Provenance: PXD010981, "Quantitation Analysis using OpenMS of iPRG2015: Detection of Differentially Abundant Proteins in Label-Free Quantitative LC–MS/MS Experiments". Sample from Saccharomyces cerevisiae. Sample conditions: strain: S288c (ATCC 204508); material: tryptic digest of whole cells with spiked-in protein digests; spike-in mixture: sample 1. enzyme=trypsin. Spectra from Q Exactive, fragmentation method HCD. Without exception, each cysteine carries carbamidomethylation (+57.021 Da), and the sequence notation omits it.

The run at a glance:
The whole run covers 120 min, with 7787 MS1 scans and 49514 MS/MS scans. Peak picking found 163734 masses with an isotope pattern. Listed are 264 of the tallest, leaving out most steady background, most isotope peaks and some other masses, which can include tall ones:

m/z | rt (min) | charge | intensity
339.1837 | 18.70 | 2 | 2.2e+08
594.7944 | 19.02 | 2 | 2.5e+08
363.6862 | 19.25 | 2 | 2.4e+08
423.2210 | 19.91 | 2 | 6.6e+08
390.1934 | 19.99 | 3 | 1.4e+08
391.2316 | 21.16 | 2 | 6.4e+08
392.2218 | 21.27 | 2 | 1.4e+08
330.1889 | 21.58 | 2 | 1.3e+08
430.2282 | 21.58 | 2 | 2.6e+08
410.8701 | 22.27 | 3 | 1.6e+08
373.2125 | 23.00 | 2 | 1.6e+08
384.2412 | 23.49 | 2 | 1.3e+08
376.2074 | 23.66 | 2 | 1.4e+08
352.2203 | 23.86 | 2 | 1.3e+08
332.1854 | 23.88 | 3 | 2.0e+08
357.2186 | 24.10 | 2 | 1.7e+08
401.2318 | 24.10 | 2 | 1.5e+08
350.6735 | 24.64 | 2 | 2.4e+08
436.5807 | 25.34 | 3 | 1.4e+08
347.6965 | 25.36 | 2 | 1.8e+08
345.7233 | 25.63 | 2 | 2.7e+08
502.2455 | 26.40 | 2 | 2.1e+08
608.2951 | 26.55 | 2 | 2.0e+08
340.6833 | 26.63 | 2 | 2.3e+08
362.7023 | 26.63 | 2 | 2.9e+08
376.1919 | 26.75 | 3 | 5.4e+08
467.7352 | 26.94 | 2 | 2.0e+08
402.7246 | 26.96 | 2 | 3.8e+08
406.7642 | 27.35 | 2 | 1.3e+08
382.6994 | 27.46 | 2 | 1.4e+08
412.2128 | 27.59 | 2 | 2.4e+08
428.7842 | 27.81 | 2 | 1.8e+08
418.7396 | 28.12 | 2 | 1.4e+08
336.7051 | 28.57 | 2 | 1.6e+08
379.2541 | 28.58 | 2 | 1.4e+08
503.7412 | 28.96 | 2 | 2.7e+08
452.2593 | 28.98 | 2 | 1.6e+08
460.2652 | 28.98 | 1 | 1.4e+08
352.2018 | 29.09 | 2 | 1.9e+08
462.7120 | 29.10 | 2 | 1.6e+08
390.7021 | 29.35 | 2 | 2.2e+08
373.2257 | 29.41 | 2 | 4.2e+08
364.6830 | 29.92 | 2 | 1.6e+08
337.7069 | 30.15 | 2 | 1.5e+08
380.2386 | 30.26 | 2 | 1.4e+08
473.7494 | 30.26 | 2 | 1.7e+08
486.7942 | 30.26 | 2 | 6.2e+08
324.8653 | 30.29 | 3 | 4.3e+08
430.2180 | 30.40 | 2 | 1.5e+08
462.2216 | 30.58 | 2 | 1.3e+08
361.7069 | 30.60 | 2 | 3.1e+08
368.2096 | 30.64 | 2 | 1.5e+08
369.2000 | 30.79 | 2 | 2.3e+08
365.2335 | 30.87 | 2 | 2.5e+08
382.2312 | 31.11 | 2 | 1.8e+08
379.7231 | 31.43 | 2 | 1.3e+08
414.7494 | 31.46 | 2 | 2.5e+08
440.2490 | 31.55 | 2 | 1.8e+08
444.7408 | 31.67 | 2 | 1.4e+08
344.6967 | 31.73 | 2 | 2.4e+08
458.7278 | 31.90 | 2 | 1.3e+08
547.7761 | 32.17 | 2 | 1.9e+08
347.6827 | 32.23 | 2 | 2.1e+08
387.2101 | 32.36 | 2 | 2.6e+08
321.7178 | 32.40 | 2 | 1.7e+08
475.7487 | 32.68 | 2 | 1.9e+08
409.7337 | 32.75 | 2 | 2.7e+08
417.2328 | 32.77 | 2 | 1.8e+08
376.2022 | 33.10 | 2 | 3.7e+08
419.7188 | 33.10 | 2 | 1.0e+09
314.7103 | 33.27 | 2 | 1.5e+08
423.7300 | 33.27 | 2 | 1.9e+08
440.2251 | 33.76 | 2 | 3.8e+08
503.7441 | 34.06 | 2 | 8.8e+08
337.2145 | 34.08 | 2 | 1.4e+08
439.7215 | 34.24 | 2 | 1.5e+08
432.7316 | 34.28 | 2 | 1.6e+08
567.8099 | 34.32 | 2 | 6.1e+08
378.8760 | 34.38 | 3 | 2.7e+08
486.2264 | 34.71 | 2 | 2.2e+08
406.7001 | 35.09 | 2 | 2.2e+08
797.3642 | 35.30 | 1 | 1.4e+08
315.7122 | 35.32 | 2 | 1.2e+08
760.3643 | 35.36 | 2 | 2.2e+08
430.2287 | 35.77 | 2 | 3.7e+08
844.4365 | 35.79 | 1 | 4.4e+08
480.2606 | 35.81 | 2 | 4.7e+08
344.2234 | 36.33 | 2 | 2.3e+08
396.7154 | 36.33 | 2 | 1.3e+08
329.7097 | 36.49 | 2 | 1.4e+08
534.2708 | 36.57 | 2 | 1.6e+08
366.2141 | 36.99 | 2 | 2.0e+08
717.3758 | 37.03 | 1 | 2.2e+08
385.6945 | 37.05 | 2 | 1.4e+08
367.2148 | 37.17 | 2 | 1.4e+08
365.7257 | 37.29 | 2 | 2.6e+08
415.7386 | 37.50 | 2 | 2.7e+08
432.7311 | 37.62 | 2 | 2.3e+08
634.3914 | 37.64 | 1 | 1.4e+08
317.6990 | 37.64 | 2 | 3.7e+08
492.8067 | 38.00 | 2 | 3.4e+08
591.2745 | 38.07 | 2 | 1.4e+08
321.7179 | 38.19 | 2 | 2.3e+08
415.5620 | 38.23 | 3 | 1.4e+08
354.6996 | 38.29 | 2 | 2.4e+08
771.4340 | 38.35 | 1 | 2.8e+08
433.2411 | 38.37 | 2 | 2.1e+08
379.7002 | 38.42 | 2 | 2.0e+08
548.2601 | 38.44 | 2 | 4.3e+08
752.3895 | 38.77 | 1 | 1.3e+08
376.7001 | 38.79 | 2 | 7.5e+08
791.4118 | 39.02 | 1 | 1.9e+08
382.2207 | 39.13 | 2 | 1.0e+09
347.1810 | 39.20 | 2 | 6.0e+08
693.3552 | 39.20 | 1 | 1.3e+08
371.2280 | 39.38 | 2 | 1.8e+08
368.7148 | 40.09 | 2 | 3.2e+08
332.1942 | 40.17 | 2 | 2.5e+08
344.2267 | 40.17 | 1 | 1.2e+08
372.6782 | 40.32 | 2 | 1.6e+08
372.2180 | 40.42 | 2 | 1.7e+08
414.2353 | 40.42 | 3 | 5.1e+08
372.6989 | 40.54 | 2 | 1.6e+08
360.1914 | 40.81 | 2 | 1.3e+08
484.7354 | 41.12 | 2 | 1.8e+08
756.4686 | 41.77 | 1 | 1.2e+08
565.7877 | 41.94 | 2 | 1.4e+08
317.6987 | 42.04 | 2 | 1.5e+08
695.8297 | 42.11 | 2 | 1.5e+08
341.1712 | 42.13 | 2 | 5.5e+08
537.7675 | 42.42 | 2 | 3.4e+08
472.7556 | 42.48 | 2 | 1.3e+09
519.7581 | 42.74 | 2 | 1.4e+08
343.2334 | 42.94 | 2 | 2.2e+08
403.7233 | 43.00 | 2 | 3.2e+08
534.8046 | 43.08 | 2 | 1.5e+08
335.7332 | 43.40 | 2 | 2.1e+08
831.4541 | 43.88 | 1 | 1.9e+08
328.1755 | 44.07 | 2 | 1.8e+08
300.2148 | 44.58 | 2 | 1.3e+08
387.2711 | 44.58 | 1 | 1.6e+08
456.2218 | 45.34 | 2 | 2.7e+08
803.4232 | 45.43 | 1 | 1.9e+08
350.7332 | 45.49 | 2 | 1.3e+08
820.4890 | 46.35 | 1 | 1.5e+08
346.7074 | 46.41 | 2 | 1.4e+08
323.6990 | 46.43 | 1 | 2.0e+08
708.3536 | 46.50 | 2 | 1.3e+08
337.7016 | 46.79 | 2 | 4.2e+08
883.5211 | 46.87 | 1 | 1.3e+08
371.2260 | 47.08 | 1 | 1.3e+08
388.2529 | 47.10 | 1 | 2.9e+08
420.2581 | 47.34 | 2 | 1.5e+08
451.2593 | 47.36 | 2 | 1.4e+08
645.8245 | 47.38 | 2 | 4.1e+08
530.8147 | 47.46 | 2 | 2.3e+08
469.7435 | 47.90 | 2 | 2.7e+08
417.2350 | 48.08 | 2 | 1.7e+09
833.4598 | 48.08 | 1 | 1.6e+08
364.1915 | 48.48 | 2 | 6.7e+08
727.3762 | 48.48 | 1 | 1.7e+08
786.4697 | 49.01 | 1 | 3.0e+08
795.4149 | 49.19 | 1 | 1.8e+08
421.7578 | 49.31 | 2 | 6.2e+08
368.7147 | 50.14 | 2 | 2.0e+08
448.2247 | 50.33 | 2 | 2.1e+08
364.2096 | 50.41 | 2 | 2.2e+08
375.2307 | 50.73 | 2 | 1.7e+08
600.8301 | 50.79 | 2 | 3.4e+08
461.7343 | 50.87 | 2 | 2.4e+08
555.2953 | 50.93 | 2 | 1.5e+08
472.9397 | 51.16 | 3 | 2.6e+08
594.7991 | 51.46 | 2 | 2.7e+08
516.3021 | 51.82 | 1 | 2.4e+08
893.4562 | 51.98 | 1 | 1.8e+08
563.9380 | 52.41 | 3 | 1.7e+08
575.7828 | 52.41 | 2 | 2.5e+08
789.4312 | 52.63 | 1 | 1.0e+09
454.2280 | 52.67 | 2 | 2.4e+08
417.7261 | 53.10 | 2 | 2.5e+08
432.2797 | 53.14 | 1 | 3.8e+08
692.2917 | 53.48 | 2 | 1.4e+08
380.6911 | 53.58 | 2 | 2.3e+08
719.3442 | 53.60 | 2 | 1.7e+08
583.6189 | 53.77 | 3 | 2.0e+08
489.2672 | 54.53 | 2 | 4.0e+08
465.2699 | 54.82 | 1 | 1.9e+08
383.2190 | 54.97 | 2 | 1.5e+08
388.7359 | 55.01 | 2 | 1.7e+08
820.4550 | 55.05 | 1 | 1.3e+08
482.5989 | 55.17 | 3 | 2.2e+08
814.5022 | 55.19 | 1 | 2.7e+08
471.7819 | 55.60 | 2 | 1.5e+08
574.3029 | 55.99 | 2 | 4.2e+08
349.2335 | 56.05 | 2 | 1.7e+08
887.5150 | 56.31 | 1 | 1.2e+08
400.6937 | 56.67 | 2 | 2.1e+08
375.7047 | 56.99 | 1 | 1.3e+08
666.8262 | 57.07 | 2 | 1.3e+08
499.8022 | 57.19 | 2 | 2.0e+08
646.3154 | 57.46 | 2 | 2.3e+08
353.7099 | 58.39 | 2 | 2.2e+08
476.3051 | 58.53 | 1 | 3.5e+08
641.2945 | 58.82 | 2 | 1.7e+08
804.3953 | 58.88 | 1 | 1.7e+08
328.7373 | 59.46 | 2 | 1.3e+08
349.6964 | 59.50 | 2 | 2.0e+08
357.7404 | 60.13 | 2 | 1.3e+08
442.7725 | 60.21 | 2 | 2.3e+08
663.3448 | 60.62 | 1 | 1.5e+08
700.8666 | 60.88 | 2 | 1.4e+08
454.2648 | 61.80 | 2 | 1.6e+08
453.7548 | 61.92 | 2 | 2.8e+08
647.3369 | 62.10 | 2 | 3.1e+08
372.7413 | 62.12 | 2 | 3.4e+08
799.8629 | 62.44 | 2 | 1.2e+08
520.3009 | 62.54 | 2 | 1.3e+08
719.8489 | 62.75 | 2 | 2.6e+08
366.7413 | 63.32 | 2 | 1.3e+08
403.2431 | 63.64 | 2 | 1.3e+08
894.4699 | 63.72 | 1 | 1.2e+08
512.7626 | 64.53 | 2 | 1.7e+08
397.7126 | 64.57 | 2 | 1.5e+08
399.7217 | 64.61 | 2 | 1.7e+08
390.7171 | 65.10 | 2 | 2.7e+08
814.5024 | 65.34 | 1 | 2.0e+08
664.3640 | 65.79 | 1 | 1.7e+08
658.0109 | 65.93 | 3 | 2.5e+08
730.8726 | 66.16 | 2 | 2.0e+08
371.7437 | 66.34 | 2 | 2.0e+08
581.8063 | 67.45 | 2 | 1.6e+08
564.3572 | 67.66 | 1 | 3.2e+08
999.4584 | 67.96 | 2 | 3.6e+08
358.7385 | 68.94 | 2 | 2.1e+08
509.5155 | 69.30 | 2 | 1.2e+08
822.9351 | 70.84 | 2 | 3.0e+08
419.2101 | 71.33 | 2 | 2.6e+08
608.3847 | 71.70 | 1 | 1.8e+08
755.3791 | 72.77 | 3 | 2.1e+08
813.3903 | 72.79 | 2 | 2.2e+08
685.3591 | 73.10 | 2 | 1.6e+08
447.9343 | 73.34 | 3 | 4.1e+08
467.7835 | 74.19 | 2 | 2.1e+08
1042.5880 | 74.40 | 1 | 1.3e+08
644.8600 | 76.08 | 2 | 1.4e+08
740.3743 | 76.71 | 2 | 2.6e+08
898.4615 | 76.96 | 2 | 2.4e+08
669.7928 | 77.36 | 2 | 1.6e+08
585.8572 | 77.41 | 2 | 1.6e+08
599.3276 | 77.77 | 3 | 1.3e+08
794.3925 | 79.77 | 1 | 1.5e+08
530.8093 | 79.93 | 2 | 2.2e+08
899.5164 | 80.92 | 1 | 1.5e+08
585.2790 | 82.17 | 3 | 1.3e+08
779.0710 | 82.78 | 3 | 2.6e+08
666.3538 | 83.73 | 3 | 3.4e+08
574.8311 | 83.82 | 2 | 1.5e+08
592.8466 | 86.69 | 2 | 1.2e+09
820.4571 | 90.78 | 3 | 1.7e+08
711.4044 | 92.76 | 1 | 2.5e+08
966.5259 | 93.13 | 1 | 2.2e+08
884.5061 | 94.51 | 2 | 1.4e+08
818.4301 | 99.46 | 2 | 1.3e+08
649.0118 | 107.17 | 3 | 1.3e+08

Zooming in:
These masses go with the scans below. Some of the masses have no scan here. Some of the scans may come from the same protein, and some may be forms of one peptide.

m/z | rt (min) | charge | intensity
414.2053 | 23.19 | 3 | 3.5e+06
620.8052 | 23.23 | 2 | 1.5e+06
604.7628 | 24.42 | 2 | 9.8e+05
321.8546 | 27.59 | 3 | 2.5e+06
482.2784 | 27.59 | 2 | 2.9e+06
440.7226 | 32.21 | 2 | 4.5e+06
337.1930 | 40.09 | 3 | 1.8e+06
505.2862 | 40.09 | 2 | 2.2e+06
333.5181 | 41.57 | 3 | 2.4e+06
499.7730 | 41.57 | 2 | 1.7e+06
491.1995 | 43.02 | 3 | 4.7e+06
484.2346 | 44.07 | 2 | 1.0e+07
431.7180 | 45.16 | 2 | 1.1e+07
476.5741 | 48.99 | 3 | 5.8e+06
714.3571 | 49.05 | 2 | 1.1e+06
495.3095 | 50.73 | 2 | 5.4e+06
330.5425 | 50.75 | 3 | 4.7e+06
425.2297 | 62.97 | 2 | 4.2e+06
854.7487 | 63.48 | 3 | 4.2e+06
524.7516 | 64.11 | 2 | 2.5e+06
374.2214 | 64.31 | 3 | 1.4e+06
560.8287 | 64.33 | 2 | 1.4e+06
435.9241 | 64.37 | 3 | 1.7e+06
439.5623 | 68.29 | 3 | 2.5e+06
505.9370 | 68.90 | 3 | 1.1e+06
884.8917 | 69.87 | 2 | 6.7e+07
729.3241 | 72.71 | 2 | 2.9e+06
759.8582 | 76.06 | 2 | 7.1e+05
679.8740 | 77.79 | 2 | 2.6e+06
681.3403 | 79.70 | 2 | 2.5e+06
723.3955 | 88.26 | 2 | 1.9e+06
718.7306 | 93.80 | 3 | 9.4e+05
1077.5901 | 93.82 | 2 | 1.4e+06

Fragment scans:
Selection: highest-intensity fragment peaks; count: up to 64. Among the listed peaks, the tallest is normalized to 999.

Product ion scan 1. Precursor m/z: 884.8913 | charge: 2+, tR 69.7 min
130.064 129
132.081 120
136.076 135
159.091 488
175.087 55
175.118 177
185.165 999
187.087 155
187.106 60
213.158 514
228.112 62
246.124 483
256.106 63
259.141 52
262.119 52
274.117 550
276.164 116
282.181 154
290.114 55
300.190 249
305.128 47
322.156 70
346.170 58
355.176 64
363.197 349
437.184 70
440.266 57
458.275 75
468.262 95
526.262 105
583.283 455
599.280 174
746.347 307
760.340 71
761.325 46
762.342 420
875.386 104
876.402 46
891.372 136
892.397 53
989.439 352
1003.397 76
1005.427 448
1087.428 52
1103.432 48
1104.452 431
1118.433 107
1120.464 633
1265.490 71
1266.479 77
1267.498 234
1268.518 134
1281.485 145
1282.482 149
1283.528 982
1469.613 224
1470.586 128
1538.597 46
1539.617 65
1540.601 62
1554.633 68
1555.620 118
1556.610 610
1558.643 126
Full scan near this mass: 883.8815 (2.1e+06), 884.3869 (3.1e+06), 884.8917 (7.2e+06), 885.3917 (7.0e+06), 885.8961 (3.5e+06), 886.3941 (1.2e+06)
Proposed sequence: no reliable match

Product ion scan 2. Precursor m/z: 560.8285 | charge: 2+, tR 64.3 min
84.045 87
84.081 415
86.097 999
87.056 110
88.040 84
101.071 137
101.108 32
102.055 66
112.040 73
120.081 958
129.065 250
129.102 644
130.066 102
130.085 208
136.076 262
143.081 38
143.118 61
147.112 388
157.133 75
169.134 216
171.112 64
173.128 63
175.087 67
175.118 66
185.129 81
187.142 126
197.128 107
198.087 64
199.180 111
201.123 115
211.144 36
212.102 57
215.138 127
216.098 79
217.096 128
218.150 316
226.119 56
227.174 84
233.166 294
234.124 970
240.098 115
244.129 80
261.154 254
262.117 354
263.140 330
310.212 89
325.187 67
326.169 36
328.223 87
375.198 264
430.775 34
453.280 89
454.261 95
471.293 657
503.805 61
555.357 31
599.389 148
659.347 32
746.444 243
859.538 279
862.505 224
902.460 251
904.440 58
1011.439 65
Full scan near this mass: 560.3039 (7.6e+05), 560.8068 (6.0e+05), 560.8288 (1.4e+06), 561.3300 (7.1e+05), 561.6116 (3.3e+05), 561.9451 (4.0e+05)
Proposed sequence: NFLFKPLNK (prob. 99%)
Annotated peaks: 84.081 is immonium K-NH3, 86.097 is immonium L/I, 87.056 is a1, 101.108 is immonium K, 120.081 is immonium F, 129.102 is y1-H2O, 130.085 is y1-NH3, 147.112 is y1, 211.144 is int PL, 234.124 is a2, 244.129 is y2-NH3, 261.154 is y2, 262.117 is b2, 325.187 is int PLN, 375.198 is b3, 453.280 is y4-H2O, 454.261 is y4-NH3, 471.293 is y4, 503.805 is y8 2+, 599.389 is y5, 746.444 is y6, 859.538 is y7

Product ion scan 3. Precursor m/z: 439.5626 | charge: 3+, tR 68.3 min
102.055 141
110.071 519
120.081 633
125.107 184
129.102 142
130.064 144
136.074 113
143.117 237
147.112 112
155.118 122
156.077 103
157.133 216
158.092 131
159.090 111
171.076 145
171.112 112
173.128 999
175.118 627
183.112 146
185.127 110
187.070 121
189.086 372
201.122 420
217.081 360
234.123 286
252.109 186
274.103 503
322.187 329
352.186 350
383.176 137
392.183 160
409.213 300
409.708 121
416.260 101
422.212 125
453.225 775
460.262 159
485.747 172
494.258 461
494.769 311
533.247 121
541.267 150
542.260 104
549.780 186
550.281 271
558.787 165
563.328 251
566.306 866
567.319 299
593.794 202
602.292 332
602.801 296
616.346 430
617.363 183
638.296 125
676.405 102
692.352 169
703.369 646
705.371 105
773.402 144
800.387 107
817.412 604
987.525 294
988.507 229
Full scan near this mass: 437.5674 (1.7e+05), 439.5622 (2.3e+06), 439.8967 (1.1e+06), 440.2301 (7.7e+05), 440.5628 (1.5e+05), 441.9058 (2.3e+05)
Proposed sequence: LSEGLNHLMFR (prob. 99%)
Annotated peaks: 102.055 is immonium E, 110.071 is immonium H, 120.081 is immonium F, 143.117 is int GL-CO, 158.092 is y1-NH3, 171.112 is int GL, 173.128 is a2, 175.118 is y1, 183.112 is b2-H2O, 187.070 is int EG, 189.086 is int SE-CO, 201.122 is b2, 217.081 is int SE, 252.109 is int NH, 274.103 is int SEG, 322.187 is y2, 352.186 is y5 2+, 409.213 is y6 2+, 422.212 is int GLNH, 453.225 is y3, 485.747 is y8-NH3 2+, 494.258 is y8 2+, 549.780 is y9-H2O 2+, 550.281 is y9-NH3 2+, 558.787 is y9 2+, 566.306 is y4, 593.794 is y10-NH3 2+, 602.292 is y10 2+, 703.369 is y5, 800.387 is y6-NH3, 817.412 is y6, 987.525 is y8

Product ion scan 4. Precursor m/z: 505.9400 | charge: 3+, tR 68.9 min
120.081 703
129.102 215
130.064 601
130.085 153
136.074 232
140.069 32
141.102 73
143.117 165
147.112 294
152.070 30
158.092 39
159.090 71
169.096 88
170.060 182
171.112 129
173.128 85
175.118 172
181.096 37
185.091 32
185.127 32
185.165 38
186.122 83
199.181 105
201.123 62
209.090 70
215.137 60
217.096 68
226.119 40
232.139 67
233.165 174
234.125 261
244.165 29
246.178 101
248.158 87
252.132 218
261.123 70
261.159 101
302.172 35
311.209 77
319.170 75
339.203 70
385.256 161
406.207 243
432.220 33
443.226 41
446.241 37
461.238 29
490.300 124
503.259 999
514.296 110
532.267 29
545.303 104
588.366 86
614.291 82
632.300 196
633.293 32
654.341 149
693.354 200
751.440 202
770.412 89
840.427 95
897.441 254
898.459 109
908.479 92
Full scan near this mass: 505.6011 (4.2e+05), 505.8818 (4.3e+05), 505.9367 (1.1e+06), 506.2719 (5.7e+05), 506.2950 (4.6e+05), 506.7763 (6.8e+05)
Proposed sequence: unassigned

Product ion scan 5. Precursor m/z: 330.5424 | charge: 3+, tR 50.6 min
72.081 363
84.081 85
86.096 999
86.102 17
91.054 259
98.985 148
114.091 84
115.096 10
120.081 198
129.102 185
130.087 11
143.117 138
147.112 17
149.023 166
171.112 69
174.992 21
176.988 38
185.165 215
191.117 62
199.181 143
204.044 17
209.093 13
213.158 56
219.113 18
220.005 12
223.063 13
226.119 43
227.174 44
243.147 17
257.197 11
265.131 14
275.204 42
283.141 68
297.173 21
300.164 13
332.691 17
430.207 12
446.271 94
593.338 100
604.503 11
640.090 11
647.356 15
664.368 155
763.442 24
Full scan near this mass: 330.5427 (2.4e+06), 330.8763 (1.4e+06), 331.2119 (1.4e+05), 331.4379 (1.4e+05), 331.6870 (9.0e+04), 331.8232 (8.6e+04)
Proposed sequence: LLVAFGNKK (prob. 99%)
Annotated peaks: 72.081 is immonium V, 84.081 is immonium K-NH3, 86.096 is immonium L/I, 120.081 is immonium F, 129.102 is y1-H2O, 130.087 is y1-NH3, 143.117 is int VA-CO, 147.112 is y1, 171.112 is int VA, 185.165 is int LV-CO, 191.117 is int AF-CO, 199.181 is a2, 213.158 is int LV, 219.113 is int AF, 227.174 is b2, 257.197 is y2-H2O, 275.204 is y2, 297.173 is y5 2+, 300.164 is int GNK, 332.691 is y6 2+, 446.271 is y4, 593.338 is y5, 647.356 is y6-NH3, 664.368 is y6, 763.442 is y7

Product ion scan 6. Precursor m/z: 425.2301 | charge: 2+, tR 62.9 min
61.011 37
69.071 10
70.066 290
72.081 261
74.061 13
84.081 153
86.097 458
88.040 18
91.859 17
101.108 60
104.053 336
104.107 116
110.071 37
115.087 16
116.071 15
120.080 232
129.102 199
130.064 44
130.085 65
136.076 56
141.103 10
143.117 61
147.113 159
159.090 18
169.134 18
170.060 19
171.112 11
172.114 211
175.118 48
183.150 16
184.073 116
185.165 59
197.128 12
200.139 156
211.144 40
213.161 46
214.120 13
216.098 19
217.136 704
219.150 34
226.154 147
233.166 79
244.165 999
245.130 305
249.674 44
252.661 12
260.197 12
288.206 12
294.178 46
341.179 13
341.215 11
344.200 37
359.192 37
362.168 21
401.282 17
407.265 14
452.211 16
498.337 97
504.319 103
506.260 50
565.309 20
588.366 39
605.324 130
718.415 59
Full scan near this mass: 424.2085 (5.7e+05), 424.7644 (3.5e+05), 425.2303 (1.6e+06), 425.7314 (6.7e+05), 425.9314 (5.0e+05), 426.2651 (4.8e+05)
Proposed sequence: MLVFDPK (prob. 99%)
Annotated peaks: 70.066 is immonium P, 72.081 is immonium V, 84.081 is immonium K-NH3, 86.097 is immonium L/I, 88.040 is immonium D, 101.108 is immonium K, 104.053 is immonium M, 120.080 is immonium F, 129.102 is y1-H2O, 130.085 is y1-NH3, 147.113 is y1, 185.165 is int LV-CO, 213.161 is int LV, 217.136 is a2, 226.154 is y2-H2O, 244.165 is y2, 245.130 is b2, 341.179 is y3-H2O, 344.200 is b3, 359.192 is y3, 362.168 is int VFD, 506.260 is y4, 605.324 is y5, 718.415 is y6

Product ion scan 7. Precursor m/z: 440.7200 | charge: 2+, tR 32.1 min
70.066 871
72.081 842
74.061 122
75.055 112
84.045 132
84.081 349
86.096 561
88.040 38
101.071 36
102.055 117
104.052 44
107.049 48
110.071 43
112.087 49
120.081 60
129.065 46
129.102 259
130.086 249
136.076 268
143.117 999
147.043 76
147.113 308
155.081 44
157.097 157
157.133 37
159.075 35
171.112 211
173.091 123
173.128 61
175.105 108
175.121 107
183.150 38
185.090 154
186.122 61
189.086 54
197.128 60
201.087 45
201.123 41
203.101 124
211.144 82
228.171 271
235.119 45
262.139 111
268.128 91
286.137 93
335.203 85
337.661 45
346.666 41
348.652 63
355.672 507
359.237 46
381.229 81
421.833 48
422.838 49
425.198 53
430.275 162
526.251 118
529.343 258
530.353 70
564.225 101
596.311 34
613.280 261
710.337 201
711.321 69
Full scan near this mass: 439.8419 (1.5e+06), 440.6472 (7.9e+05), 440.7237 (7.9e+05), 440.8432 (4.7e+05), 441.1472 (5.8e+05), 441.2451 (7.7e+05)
Proposed sequence: GIPSTYDK (prob. 90%)
Annotated peaks: 70.066 is immonium P, 74.061 is immonium T, 84.081 is immonium K-NH3, 86.096 is immonium L/I, 88.040 is immonium D, 129.102 is y1-H2O, 130.086 is y1-NH3, 136.076 is immonium Y, 143.117 is a2, 147.113 is y1, 157.097 is int PS-CO, 171.112 is b2, 183.150 is int IP-CO, 185.090 is int PS, 189.086 is int ST, 211.144 is int IP, 262.139 is y2, 268.128 is int PST-H2O, 286.137 is int PST, 346.666 is y6-H2O 2+, 355.672 is y6 2+, 425.198 is y3, 526.251 is y4, 564.225 is int PSTYD, 613.280 is y5, 710.337 is y6

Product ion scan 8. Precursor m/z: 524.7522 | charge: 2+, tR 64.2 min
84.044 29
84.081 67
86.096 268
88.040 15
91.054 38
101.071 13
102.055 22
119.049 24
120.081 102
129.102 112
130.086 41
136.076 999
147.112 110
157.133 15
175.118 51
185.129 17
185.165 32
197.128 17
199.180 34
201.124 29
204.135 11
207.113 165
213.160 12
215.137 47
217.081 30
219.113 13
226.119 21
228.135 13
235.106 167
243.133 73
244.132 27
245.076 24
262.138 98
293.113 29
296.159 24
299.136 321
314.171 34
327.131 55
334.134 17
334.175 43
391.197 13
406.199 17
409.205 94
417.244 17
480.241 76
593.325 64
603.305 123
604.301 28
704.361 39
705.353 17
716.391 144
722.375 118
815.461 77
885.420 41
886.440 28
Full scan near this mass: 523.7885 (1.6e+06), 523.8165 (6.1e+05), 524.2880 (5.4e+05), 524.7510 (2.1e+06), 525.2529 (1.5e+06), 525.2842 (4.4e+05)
Proposed sequence: YYELAFDK (prob. 99%)
Annotated peaks: 84.044 is immonium E-H2O, 84.081 is immonium K-NH3, 86.096 is immonium L/I, 88.040 is immonium D, 102.055 is immonium E, 120.081 is immonium F, 129.102 is y1-H2O, 130.086 is y1-NH3, 136.076 is immonium Y, 147.112 is y1, 157.133 is int LA-CO, 185.129 is int LA, 215.137 is int EL-CO, 219.113 is int AF, 243.133 is int EL, 262.138 is y2, 293.113 is int YE, 296.159 is int ELA-H2O, 299.136 is a2, 314.171 is int ELA, 327.131 is b2, 391.197 is y3-H2O, 409.205 is y3, 480.241 is y4, 593.325 is y5, 704.361 is y6-H2O, 722.375 is y6, 885.420 is y7

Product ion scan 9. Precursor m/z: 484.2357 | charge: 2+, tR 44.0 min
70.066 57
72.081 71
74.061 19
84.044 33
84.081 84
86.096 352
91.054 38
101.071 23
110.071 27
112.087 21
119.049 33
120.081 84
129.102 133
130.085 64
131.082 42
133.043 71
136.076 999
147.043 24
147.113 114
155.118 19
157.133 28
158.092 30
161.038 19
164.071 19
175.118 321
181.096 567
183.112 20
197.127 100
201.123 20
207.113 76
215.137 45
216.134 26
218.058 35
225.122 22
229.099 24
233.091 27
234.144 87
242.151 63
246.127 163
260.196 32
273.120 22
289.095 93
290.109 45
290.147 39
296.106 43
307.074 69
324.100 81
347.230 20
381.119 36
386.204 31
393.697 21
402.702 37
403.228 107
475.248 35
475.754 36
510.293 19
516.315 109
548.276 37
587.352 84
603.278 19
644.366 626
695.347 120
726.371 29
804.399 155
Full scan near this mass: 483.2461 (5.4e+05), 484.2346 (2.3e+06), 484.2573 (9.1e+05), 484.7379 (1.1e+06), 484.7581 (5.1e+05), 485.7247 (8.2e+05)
Proposed sequence: YCGAILDR (prob. 99%)
Annotated peaks: 86.096 is immonium L/I, 112.087 is immonium R-NH3, 133.043 is immonium C(cam), 136.076 is immonium Y, 158.092 is y1-NH3, 175.118 is y1, 218.058 is int CG, 242.151 is int GAI, 273.120 is y2-NH3, 289.095 is int CGA, 290.147 is y2, 296.106 is a2, 324.100 is b2, 381.119 is b3, 386.204 is y3-NH3, 393.697 is y7-H2O 2+, 402.702 is y7 2+, 403.228 is y3, 516.315 is y4, 587.352 is y5, 644.366 is y6, 804.399 is y7

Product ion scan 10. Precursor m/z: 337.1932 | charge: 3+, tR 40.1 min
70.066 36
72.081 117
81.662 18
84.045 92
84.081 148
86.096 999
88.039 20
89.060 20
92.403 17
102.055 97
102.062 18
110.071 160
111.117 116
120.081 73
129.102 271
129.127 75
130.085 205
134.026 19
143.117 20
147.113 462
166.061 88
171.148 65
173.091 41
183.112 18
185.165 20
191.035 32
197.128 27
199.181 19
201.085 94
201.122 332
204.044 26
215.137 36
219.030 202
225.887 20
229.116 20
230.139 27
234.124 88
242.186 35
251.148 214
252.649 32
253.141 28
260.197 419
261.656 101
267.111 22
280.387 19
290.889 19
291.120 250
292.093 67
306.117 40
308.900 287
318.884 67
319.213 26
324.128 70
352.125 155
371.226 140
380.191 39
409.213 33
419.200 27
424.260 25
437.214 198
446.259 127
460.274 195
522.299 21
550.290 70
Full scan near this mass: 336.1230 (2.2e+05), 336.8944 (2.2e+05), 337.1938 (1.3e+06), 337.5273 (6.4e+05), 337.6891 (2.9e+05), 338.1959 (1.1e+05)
Proposed sequence: IHEGLAEIK (prob. 99%)
Annotated peaks: 84.045 is immonium E-H2O, 84.081 is immonium K-NH3, 86.096 is immonium L/I, 102.055 is immonium E, 110.071 is immonium H, 129.102 is y1-H2O, 130.085 is y1-NH3, 147.113 is y1, 173.091 is int AE-CO, 201.085 is int AE, 242.186 is y2-H2O, 251.148 is b2, 260.197 is y2, 306.117 is int HEG-H2O, 324.128 is int HEG, 371.226 is y3-H2O, 380.191 is b3, 419.200 is b4-H2O, 437.214 is b4, 460.274 is y4, 522.299 is a5, 550.290 is b5

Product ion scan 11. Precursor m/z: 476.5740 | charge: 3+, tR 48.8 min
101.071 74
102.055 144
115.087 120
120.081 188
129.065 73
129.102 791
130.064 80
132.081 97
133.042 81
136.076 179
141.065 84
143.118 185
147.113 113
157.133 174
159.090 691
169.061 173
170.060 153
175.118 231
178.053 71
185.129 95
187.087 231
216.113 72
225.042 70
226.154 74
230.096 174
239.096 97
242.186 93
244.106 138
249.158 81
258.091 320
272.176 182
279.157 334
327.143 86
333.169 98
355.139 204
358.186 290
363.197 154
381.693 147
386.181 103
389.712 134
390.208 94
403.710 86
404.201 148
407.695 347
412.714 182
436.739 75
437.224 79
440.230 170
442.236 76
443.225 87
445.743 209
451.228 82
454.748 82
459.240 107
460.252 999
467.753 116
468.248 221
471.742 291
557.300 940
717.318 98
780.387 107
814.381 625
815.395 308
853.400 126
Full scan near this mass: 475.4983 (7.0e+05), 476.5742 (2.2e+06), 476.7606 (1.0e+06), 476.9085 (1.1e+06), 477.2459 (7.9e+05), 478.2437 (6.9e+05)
Proposed sequence: EGWIKPCPPSTR (prob. 99%)
Annotated peaks: 102.055 is a1, 133.042 is immonium C(cam), 159.090 is immonium W, 169.061 is b2-H2O, 175.118 is y1, 216.113 is int GW-CO, 226.154 is int KP, 230.096 is int PC-CO, 242.186 is int IK, 244.106 is int GW, 258.091 is int PC, 279.157 is y5 2+, 355.139 is b3-H2O, 363.197 is y3, 386.181 is int KPC, 407.695 is y7 2+, 442.236 is y4-H2O, 443.225 is y4-NH3, 460.252 is y4, 471.742 is y8 2+, 557.300 is y5, 814.381 is y7, 853.400 is b7-H2O

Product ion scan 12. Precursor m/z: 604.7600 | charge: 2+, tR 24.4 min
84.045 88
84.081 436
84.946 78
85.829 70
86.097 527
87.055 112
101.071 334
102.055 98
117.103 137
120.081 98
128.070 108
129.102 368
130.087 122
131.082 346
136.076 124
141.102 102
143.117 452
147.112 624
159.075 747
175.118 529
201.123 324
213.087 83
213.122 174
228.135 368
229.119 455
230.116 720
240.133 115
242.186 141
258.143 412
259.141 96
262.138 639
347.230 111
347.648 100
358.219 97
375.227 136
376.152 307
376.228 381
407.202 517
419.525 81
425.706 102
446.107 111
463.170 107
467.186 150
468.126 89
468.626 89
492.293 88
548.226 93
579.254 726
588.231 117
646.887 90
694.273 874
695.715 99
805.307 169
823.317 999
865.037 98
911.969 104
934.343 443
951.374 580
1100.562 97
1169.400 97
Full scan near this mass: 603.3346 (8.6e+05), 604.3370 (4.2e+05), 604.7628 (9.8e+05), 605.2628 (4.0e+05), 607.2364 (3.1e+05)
Proposed sequence: SAVQEN(deam)GDTMR (prob. 99%)
Annotated peaks: 84.045 is immonium E-H2O, 101.071 is immonium Q, 102.055 is immonium E, 131.082 is a2, 159.075 is b2, 175.118 is y1, 240.133 is b3-H2O, 258.143 is b3, 407.202 is y3, 467.186 is y8-H2O 2+, 579.254 is y5, 694.273 is y6, 805.307 is y7-H2O, 823.317 is y7, 934.343 is y8-NH3, 951.374 is y8

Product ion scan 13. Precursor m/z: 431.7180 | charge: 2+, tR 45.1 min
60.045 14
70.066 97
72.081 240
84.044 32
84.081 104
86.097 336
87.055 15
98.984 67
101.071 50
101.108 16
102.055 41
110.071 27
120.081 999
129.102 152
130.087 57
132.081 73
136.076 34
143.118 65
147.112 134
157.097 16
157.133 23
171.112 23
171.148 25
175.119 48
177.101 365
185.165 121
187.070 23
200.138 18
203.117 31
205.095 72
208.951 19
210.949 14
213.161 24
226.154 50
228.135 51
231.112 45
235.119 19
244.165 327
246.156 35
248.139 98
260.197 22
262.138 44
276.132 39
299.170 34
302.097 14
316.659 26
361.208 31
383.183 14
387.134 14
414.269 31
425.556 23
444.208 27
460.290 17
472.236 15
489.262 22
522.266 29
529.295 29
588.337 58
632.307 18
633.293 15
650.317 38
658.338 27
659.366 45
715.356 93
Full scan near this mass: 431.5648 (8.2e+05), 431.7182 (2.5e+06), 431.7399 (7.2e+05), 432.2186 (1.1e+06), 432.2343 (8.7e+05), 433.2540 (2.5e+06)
Proposed sequence: FGEDGLPK (prob. 99%)
Annotated peaks: 70.066 is immonium P, 84.044 is immonium E-H2O, 84.081 is immonium K-NH3, 86.097 is immonium L/I, 101.108 is immonium K, 102.055 is immonium E, 120.081 is immonium F, 129.102 is y1-H2O, 130.087 is y1-NH3, 143.118 is int GL-CO, 147.112 is y1, 171.112 is int GL, 177.101 is a2, 187.070 is int GE, 205.095 is b2, 226.154 is y2-H2O, 244.165 is y2, 302.097 is int GED, 414.269 is y4, 529.295 is y5, 658.338 is y6, 715.356 is y7

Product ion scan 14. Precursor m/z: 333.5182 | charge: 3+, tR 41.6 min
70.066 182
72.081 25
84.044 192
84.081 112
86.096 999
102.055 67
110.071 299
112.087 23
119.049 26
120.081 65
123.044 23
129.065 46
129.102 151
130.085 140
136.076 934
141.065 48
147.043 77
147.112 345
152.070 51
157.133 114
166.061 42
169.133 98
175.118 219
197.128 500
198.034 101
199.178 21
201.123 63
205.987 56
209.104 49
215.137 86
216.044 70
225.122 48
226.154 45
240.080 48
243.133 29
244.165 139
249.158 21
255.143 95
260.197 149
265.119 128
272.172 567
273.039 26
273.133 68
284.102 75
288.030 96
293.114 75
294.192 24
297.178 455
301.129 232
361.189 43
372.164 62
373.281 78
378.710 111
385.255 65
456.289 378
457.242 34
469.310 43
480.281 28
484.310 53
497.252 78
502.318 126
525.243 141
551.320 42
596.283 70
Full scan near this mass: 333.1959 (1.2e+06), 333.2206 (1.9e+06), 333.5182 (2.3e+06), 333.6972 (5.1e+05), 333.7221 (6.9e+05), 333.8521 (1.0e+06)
Proposed sequence: ELYHAIPR (prob. 99%)
Annotated peaks: 70.066 is immonium P, 84.044 is immonium E-H2O, 86.096 is immonium L/I, 102.055 is a1, 110.071 is immonium H, 112.087 is immonium R-NH3, 136.076 is immonium Y, 175.118 is y1, 209.104 is int HA, 215.137 is a2, 225.122 is b2-H2O, 243.133 is b2, 255.143 is y2-NH3, 272.172 is y2, 273.133 is int YH-CO, 297.178 is y5 2+, 301.129 is int YH, 372.164 is int YHA, 378.710 is y6 2+, 385.255 is y3, 456.289 is y4, 525.243 is b4-H2O, 596.283 is b5-H2O

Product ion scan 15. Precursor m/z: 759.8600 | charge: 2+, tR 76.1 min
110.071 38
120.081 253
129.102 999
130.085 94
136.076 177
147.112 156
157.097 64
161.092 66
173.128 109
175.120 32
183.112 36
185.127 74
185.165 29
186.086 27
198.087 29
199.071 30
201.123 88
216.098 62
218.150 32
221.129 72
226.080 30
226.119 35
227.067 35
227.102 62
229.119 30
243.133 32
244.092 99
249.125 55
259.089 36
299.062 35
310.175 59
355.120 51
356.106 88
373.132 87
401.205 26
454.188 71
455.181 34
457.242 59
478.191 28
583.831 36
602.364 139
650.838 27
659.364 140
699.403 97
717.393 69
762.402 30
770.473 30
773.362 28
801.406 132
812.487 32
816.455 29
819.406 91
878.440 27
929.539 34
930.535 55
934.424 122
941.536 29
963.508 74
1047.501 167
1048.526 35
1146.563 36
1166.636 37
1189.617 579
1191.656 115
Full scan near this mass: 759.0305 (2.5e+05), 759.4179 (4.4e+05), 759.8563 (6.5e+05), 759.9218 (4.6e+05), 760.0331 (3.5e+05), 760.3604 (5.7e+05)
Proposed sequence: QDEVIDSQFFYK (prob. 99%)
Annotated peaks: 120.081 is immonium F, 129.102 is y1-H2O, 130.085 is y1-NH3, 136.076 is immonium Y, 147.112 is y1, 216.098 is a2, 226.080 is b2-H2O, 227.067 is b2-NH3, 244.092 is b2, 310.175 is y2, 355.120 is b3-H2O, 356.106 is b3-NH3, 373.132 is b3, 401.205 is y6-H2O 2+, 454.188 is b4-H2O, 455.181 is b4-NH3, 457.242 is y3, 478.191 is int DSQF, 819.406 is y6, 934.424 is y7, 1047.501 is y8, 1146.563 is y9

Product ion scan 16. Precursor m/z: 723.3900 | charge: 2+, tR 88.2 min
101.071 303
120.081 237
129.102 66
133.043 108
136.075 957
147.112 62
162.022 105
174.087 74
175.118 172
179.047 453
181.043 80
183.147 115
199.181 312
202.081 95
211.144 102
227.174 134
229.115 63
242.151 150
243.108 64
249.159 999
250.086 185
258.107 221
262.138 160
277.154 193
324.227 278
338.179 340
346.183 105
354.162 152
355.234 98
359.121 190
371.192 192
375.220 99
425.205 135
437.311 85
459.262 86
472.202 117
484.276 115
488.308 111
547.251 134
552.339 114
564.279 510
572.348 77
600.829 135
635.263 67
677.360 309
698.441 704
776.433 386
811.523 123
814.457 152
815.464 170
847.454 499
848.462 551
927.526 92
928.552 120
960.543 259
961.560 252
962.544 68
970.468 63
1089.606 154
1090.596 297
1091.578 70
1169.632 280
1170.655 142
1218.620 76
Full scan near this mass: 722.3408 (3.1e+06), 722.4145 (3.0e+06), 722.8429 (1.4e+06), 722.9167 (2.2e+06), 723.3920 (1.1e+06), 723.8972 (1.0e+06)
Proposed sequence: YIDDQIPILIDK (prob. 90%)
Annotated peaks: 101.071 is immonium Q, 129.102 is y1-H2O, 136.075 is immonium Y, 147.112 is y1, 249.159 is a2, 262.138 is y2, 277.154 is b2, 324.227 is int IPI, 375.220 is y3, 437.311 is int IPIL, 472.202 is int IDDQ, 488.308 is y4, 552.339 is int PILID, 635.263 is b5, 698.441 is y6, 811.523 is y7, 1169.632 is y10

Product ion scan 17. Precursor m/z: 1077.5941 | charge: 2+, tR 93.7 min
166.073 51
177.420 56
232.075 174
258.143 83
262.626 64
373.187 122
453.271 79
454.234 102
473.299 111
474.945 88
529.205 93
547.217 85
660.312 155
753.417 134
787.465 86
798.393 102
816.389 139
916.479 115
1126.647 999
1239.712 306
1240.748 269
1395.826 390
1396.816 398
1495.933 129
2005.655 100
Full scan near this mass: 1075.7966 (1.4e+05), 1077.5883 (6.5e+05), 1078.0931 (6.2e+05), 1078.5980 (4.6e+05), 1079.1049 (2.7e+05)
Proposed sequence: VICASEVGVIPIENSLVVQK (prob. 90%)
Annotated peaks: 232.075 is int CA, 258.143 is y2-NH3, 373.187 is b3, 453.271 is int IPIE, 473.299 is y4, 660.312 is b6, 787.465 is y7, 798.393 is b8-H2O, 816.389 is b8, 1126.647 is y10, 1239.712 is y11, 1395.826 is y13

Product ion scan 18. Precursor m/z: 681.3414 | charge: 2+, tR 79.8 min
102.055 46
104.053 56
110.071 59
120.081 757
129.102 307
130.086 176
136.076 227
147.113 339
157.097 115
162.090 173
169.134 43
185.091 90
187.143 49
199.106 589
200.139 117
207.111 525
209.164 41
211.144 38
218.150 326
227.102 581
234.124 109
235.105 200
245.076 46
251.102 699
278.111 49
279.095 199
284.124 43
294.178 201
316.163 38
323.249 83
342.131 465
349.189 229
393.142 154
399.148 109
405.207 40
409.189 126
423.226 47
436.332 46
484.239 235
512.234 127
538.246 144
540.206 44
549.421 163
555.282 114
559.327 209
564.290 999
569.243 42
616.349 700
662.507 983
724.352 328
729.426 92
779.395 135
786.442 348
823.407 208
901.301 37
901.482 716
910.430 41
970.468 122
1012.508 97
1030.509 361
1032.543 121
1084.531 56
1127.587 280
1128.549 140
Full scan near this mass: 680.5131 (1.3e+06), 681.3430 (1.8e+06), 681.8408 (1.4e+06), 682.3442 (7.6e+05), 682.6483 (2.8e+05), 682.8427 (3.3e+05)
Proposed sequence: FSPEDGLGPLMAK (prob. 99%)
Annotated peaks: 102.055 is immonium E, 104.053 is immonium M, 120.081 is immonium F, 129.102 is y1-H2O, 130.086 is y1-NH3, 147.113 is y1, 157.097 is int SP-CO, 185.091 is int SP, 199.106 is int PE-CO, 200.139 is y2-H2O, 207.111 is a2, 211.144 is int PL, 218.150 is y2, 227.102 is int PE, 235.105 is b2, 245.076 is int ED, 342.131 is int PED, 349.189 is y3, 399.148 is int PEDG, 512.234 is int PEDGL, 555.282 is y11-H2O 2+, 559.327 is y5, 564.290 is y11 2+, 616.349 is y6, 729.426 is y7, 786.442 is y8, 901.482 is y9, 1012.508 is y10-H2O, 1030.509 is y10, 1127.587 is y11

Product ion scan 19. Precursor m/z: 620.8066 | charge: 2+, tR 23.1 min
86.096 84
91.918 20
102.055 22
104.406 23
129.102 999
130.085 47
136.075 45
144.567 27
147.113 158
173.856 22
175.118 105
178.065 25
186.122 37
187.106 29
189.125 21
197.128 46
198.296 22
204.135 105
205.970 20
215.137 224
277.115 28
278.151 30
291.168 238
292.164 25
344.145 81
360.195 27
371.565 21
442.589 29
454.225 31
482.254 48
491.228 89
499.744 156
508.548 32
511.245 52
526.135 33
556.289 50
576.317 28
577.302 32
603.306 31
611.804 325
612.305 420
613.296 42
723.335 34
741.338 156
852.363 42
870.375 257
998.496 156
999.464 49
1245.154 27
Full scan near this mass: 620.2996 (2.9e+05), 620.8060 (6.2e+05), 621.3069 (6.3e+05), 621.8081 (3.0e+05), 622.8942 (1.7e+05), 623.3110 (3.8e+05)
Proposed sequence: ELKEETGYSGK (prob. 99%)
Annotated peaks: 86.096 is immonium L/I, 102.055 is a1, 129.102 is y1-H2O, 130.085 is y1-NH3, 136.075 is immonium Y, 147.113 is y1, 186.122 is y2-H2O, 187.106 is y2-NH3, 204.135 is y2, 215.137 is a2, 291.168 is y3, 454.225 is y4, 482.254 is b4-H2O, 491.228 is y9-NH3 2+, 499.744 is y9 2+, 511.245 is y5, 556.289 is y10 2+, 611.804 is precursor-H2O 2+, 612.305 is y6, 723.335 is y7-H2O, 741.338 is y7, 852.363 is y8-H2O, 870.375 is y8, 998.496 is y9

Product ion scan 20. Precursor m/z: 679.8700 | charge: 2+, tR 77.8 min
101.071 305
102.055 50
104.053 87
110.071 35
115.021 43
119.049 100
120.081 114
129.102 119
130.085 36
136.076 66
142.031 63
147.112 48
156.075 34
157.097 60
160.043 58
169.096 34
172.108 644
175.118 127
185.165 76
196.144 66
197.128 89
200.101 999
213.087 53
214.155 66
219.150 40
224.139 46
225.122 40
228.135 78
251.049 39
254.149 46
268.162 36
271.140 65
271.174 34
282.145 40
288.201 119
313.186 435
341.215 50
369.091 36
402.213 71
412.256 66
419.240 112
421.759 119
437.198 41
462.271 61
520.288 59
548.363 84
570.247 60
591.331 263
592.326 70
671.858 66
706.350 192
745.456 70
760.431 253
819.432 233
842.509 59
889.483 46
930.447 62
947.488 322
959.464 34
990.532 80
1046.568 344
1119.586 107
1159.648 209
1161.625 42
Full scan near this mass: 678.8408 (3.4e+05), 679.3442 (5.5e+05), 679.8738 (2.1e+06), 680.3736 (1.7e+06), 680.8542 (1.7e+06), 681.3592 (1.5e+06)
Proposed sequence: QIAFAWQNKPR (prob. 35%)
Annotated peaks: 101.071 is a1, 120.081 is immonium F, 175.118 is y1, 214.155 is a2, 224.139 is b2-H2O, 225.122 is b2-NH3, 313.186 is b3, 959.464 is b8, 1046.568 is y8

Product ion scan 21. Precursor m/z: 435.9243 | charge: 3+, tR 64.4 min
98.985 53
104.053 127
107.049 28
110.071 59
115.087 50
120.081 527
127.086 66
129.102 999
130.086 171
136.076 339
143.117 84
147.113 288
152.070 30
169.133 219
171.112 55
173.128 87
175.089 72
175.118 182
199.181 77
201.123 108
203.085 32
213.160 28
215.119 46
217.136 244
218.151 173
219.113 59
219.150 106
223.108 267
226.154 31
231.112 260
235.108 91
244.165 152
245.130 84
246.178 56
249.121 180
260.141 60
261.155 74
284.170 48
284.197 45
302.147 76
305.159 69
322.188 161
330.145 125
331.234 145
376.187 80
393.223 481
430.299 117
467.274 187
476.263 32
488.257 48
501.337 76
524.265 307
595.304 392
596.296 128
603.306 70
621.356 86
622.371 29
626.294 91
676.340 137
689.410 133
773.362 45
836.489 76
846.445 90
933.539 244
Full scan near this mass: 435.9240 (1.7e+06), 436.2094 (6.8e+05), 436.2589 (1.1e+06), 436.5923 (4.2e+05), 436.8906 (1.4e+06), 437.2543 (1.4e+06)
Proposed sequence: IMKPFSTAVLAK (prob. 99%)
Annotated peaks: 104.053 is immonium M, 120.081 is immonium F, 129.102 is y1-H2O, 130.086 is y1-NH3, 147.113 is y1, 201.123 is y2-NH3, 217.136 is a2, 218.151 is y2, 245.130 is b2, 284.197 is int AVL, 331.234 is y3, 430.299 is y4, 467.274 is y9 2+, 501.337 is y5, 689.410 is y7, 836.489 is y8, 933.539 is y9

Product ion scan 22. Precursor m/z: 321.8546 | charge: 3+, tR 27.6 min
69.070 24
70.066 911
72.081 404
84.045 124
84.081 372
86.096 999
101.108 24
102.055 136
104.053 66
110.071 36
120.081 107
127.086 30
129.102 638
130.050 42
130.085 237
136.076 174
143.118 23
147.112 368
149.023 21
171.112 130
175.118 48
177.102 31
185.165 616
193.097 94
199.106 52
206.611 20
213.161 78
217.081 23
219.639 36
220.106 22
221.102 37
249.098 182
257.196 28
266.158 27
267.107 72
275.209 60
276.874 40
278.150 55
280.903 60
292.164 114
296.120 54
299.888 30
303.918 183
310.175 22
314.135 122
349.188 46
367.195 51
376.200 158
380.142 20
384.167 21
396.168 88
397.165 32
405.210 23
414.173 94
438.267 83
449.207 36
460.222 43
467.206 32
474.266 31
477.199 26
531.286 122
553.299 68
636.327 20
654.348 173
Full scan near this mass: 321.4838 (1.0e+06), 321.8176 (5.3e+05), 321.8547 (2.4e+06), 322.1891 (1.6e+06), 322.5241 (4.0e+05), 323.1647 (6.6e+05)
Proposed sequence: VIPTDYKK (prob. 99%)
Annotated peaks: 70.066 is immonium P, 72.081 is immonium V, 84.081 is immonium K-NH3, 86.096 is immonium L/I, 101.108 is immonium K, 129.102 is y1-H2O, 130.085 is y1-NH3, 136.076 is immonium Y, 147.112 is y1, 171.112 is int PT-CO, 185.165 is a2, 199.106 is int PT, 213.161 is b2, 217.081 is int TD, 219.639 is y3 2+, 257.196 is y2-H2O, 275.209 is y2, 292.164 is int YK, 314.135 is int PTD, 367.195 is y6-H2O 2+, 376.200 is y6 2+, 438.267 is y3, 477.199 is int PTDY, 553.299 is y4, 636.327 is y5-H2O, 654.348 is y5

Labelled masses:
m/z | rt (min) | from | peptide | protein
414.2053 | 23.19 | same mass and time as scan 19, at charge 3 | ELKEETGYSGK | YSA1
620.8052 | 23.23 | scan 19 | ELKEETGYSGK | YSA1
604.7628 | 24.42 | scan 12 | SAVQEN(deam)GDTMR | GLT1
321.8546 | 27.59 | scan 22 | VIPTDYKK | GLT1
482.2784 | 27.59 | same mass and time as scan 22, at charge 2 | VIPTDYKK | GLT1
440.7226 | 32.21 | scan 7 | GIPSTYDK | ARG4
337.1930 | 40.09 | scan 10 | IHEGLAEIK | ARG4
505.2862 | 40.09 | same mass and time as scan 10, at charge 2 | IHEGLAEIK | ARG4
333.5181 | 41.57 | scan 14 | ELYHAIPR | PMU1
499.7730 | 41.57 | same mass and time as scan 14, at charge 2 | ELYHAIPR | PMU1
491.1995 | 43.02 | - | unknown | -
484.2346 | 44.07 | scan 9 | YCGAILDR | GLT1
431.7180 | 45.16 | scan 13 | FGEDGLPK | GLT1
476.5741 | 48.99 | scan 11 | EGWIKPCPPSTR | GLT1
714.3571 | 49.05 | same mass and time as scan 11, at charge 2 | EGWIKPCPPSTR | GLT1
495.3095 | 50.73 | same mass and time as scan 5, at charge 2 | LLVAFGNKK | RNR2
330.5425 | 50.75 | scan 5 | LLVAFGNKK | RNR2
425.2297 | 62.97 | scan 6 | MLVFDPK | HOG1
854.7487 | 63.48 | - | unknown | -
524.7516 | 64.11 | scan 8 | YYELAFDK | ARP7
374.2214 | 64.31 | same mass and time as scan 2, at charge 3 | NFLFKPLNK | ARP7
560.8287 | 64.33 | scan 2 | NFLFKPLNK | ARP7
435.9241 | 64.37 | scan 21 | IMKPFSTAVLAK | HOG1
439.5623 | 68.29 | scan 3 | LSEGLNHLMFR | RSC4
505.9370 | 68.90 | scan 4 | unknown | -
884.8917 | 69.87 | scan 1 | unknown | -
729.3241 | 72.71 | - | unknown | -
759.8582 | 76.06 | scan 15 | QDEVIDSQFFYK | MCD4
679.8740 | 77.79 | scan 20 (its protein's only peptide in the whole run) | QIAFAWQNKPR (only a guess) | PXP1, if the peptide is right (rests on one peptide)
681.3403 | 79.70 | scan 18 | FSPEDGLGPLMAK | ARP7
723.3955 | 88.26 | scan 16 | YIDDQIPILIDK | MCD4
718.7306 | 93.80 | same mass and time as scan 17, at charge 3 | VICASEVGVIPIENSLVVQK | GLT1
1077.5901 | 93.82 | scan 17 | VICASEVGVIPIENSLVVQK | GLT1

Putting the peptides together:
- Scans 2, 8 and 18: 3 peptides of Actin-related protein 7 (ARP7, Q12406). These scans cover residues 123-130, 289-297 and 323-335 of its 477 residues.
- Scans 6 and 21: 2 peptides of Mitogen-activated protein kinase HOG1 (HOG1, P32485). These scans cover residues 54-65 and 282-288 of its 435 residues.
- Scans 7 and 10: 2 peptides of Argininosuccinate lyase (ARG4, P04076). These scans cover residues 63-71 and 318-325 of its 463 residues.
- Scans 9, 11, 12, 13, 17 and 22: 6 peptides of Glutamate synthase [NADH] (GLT1, Q12680). These scans cover residues 399-406, 422-441, 977-987, 1339-1346, 1545-1552 and 1769-1780 of its 2145 residues.
- Scans 15 and 16: 2 peptides of GPI ethanolamine phosphate transferase 1 (MCD4, P36051). These scans cover residues 243-254 and 383-394 of its 919 residues.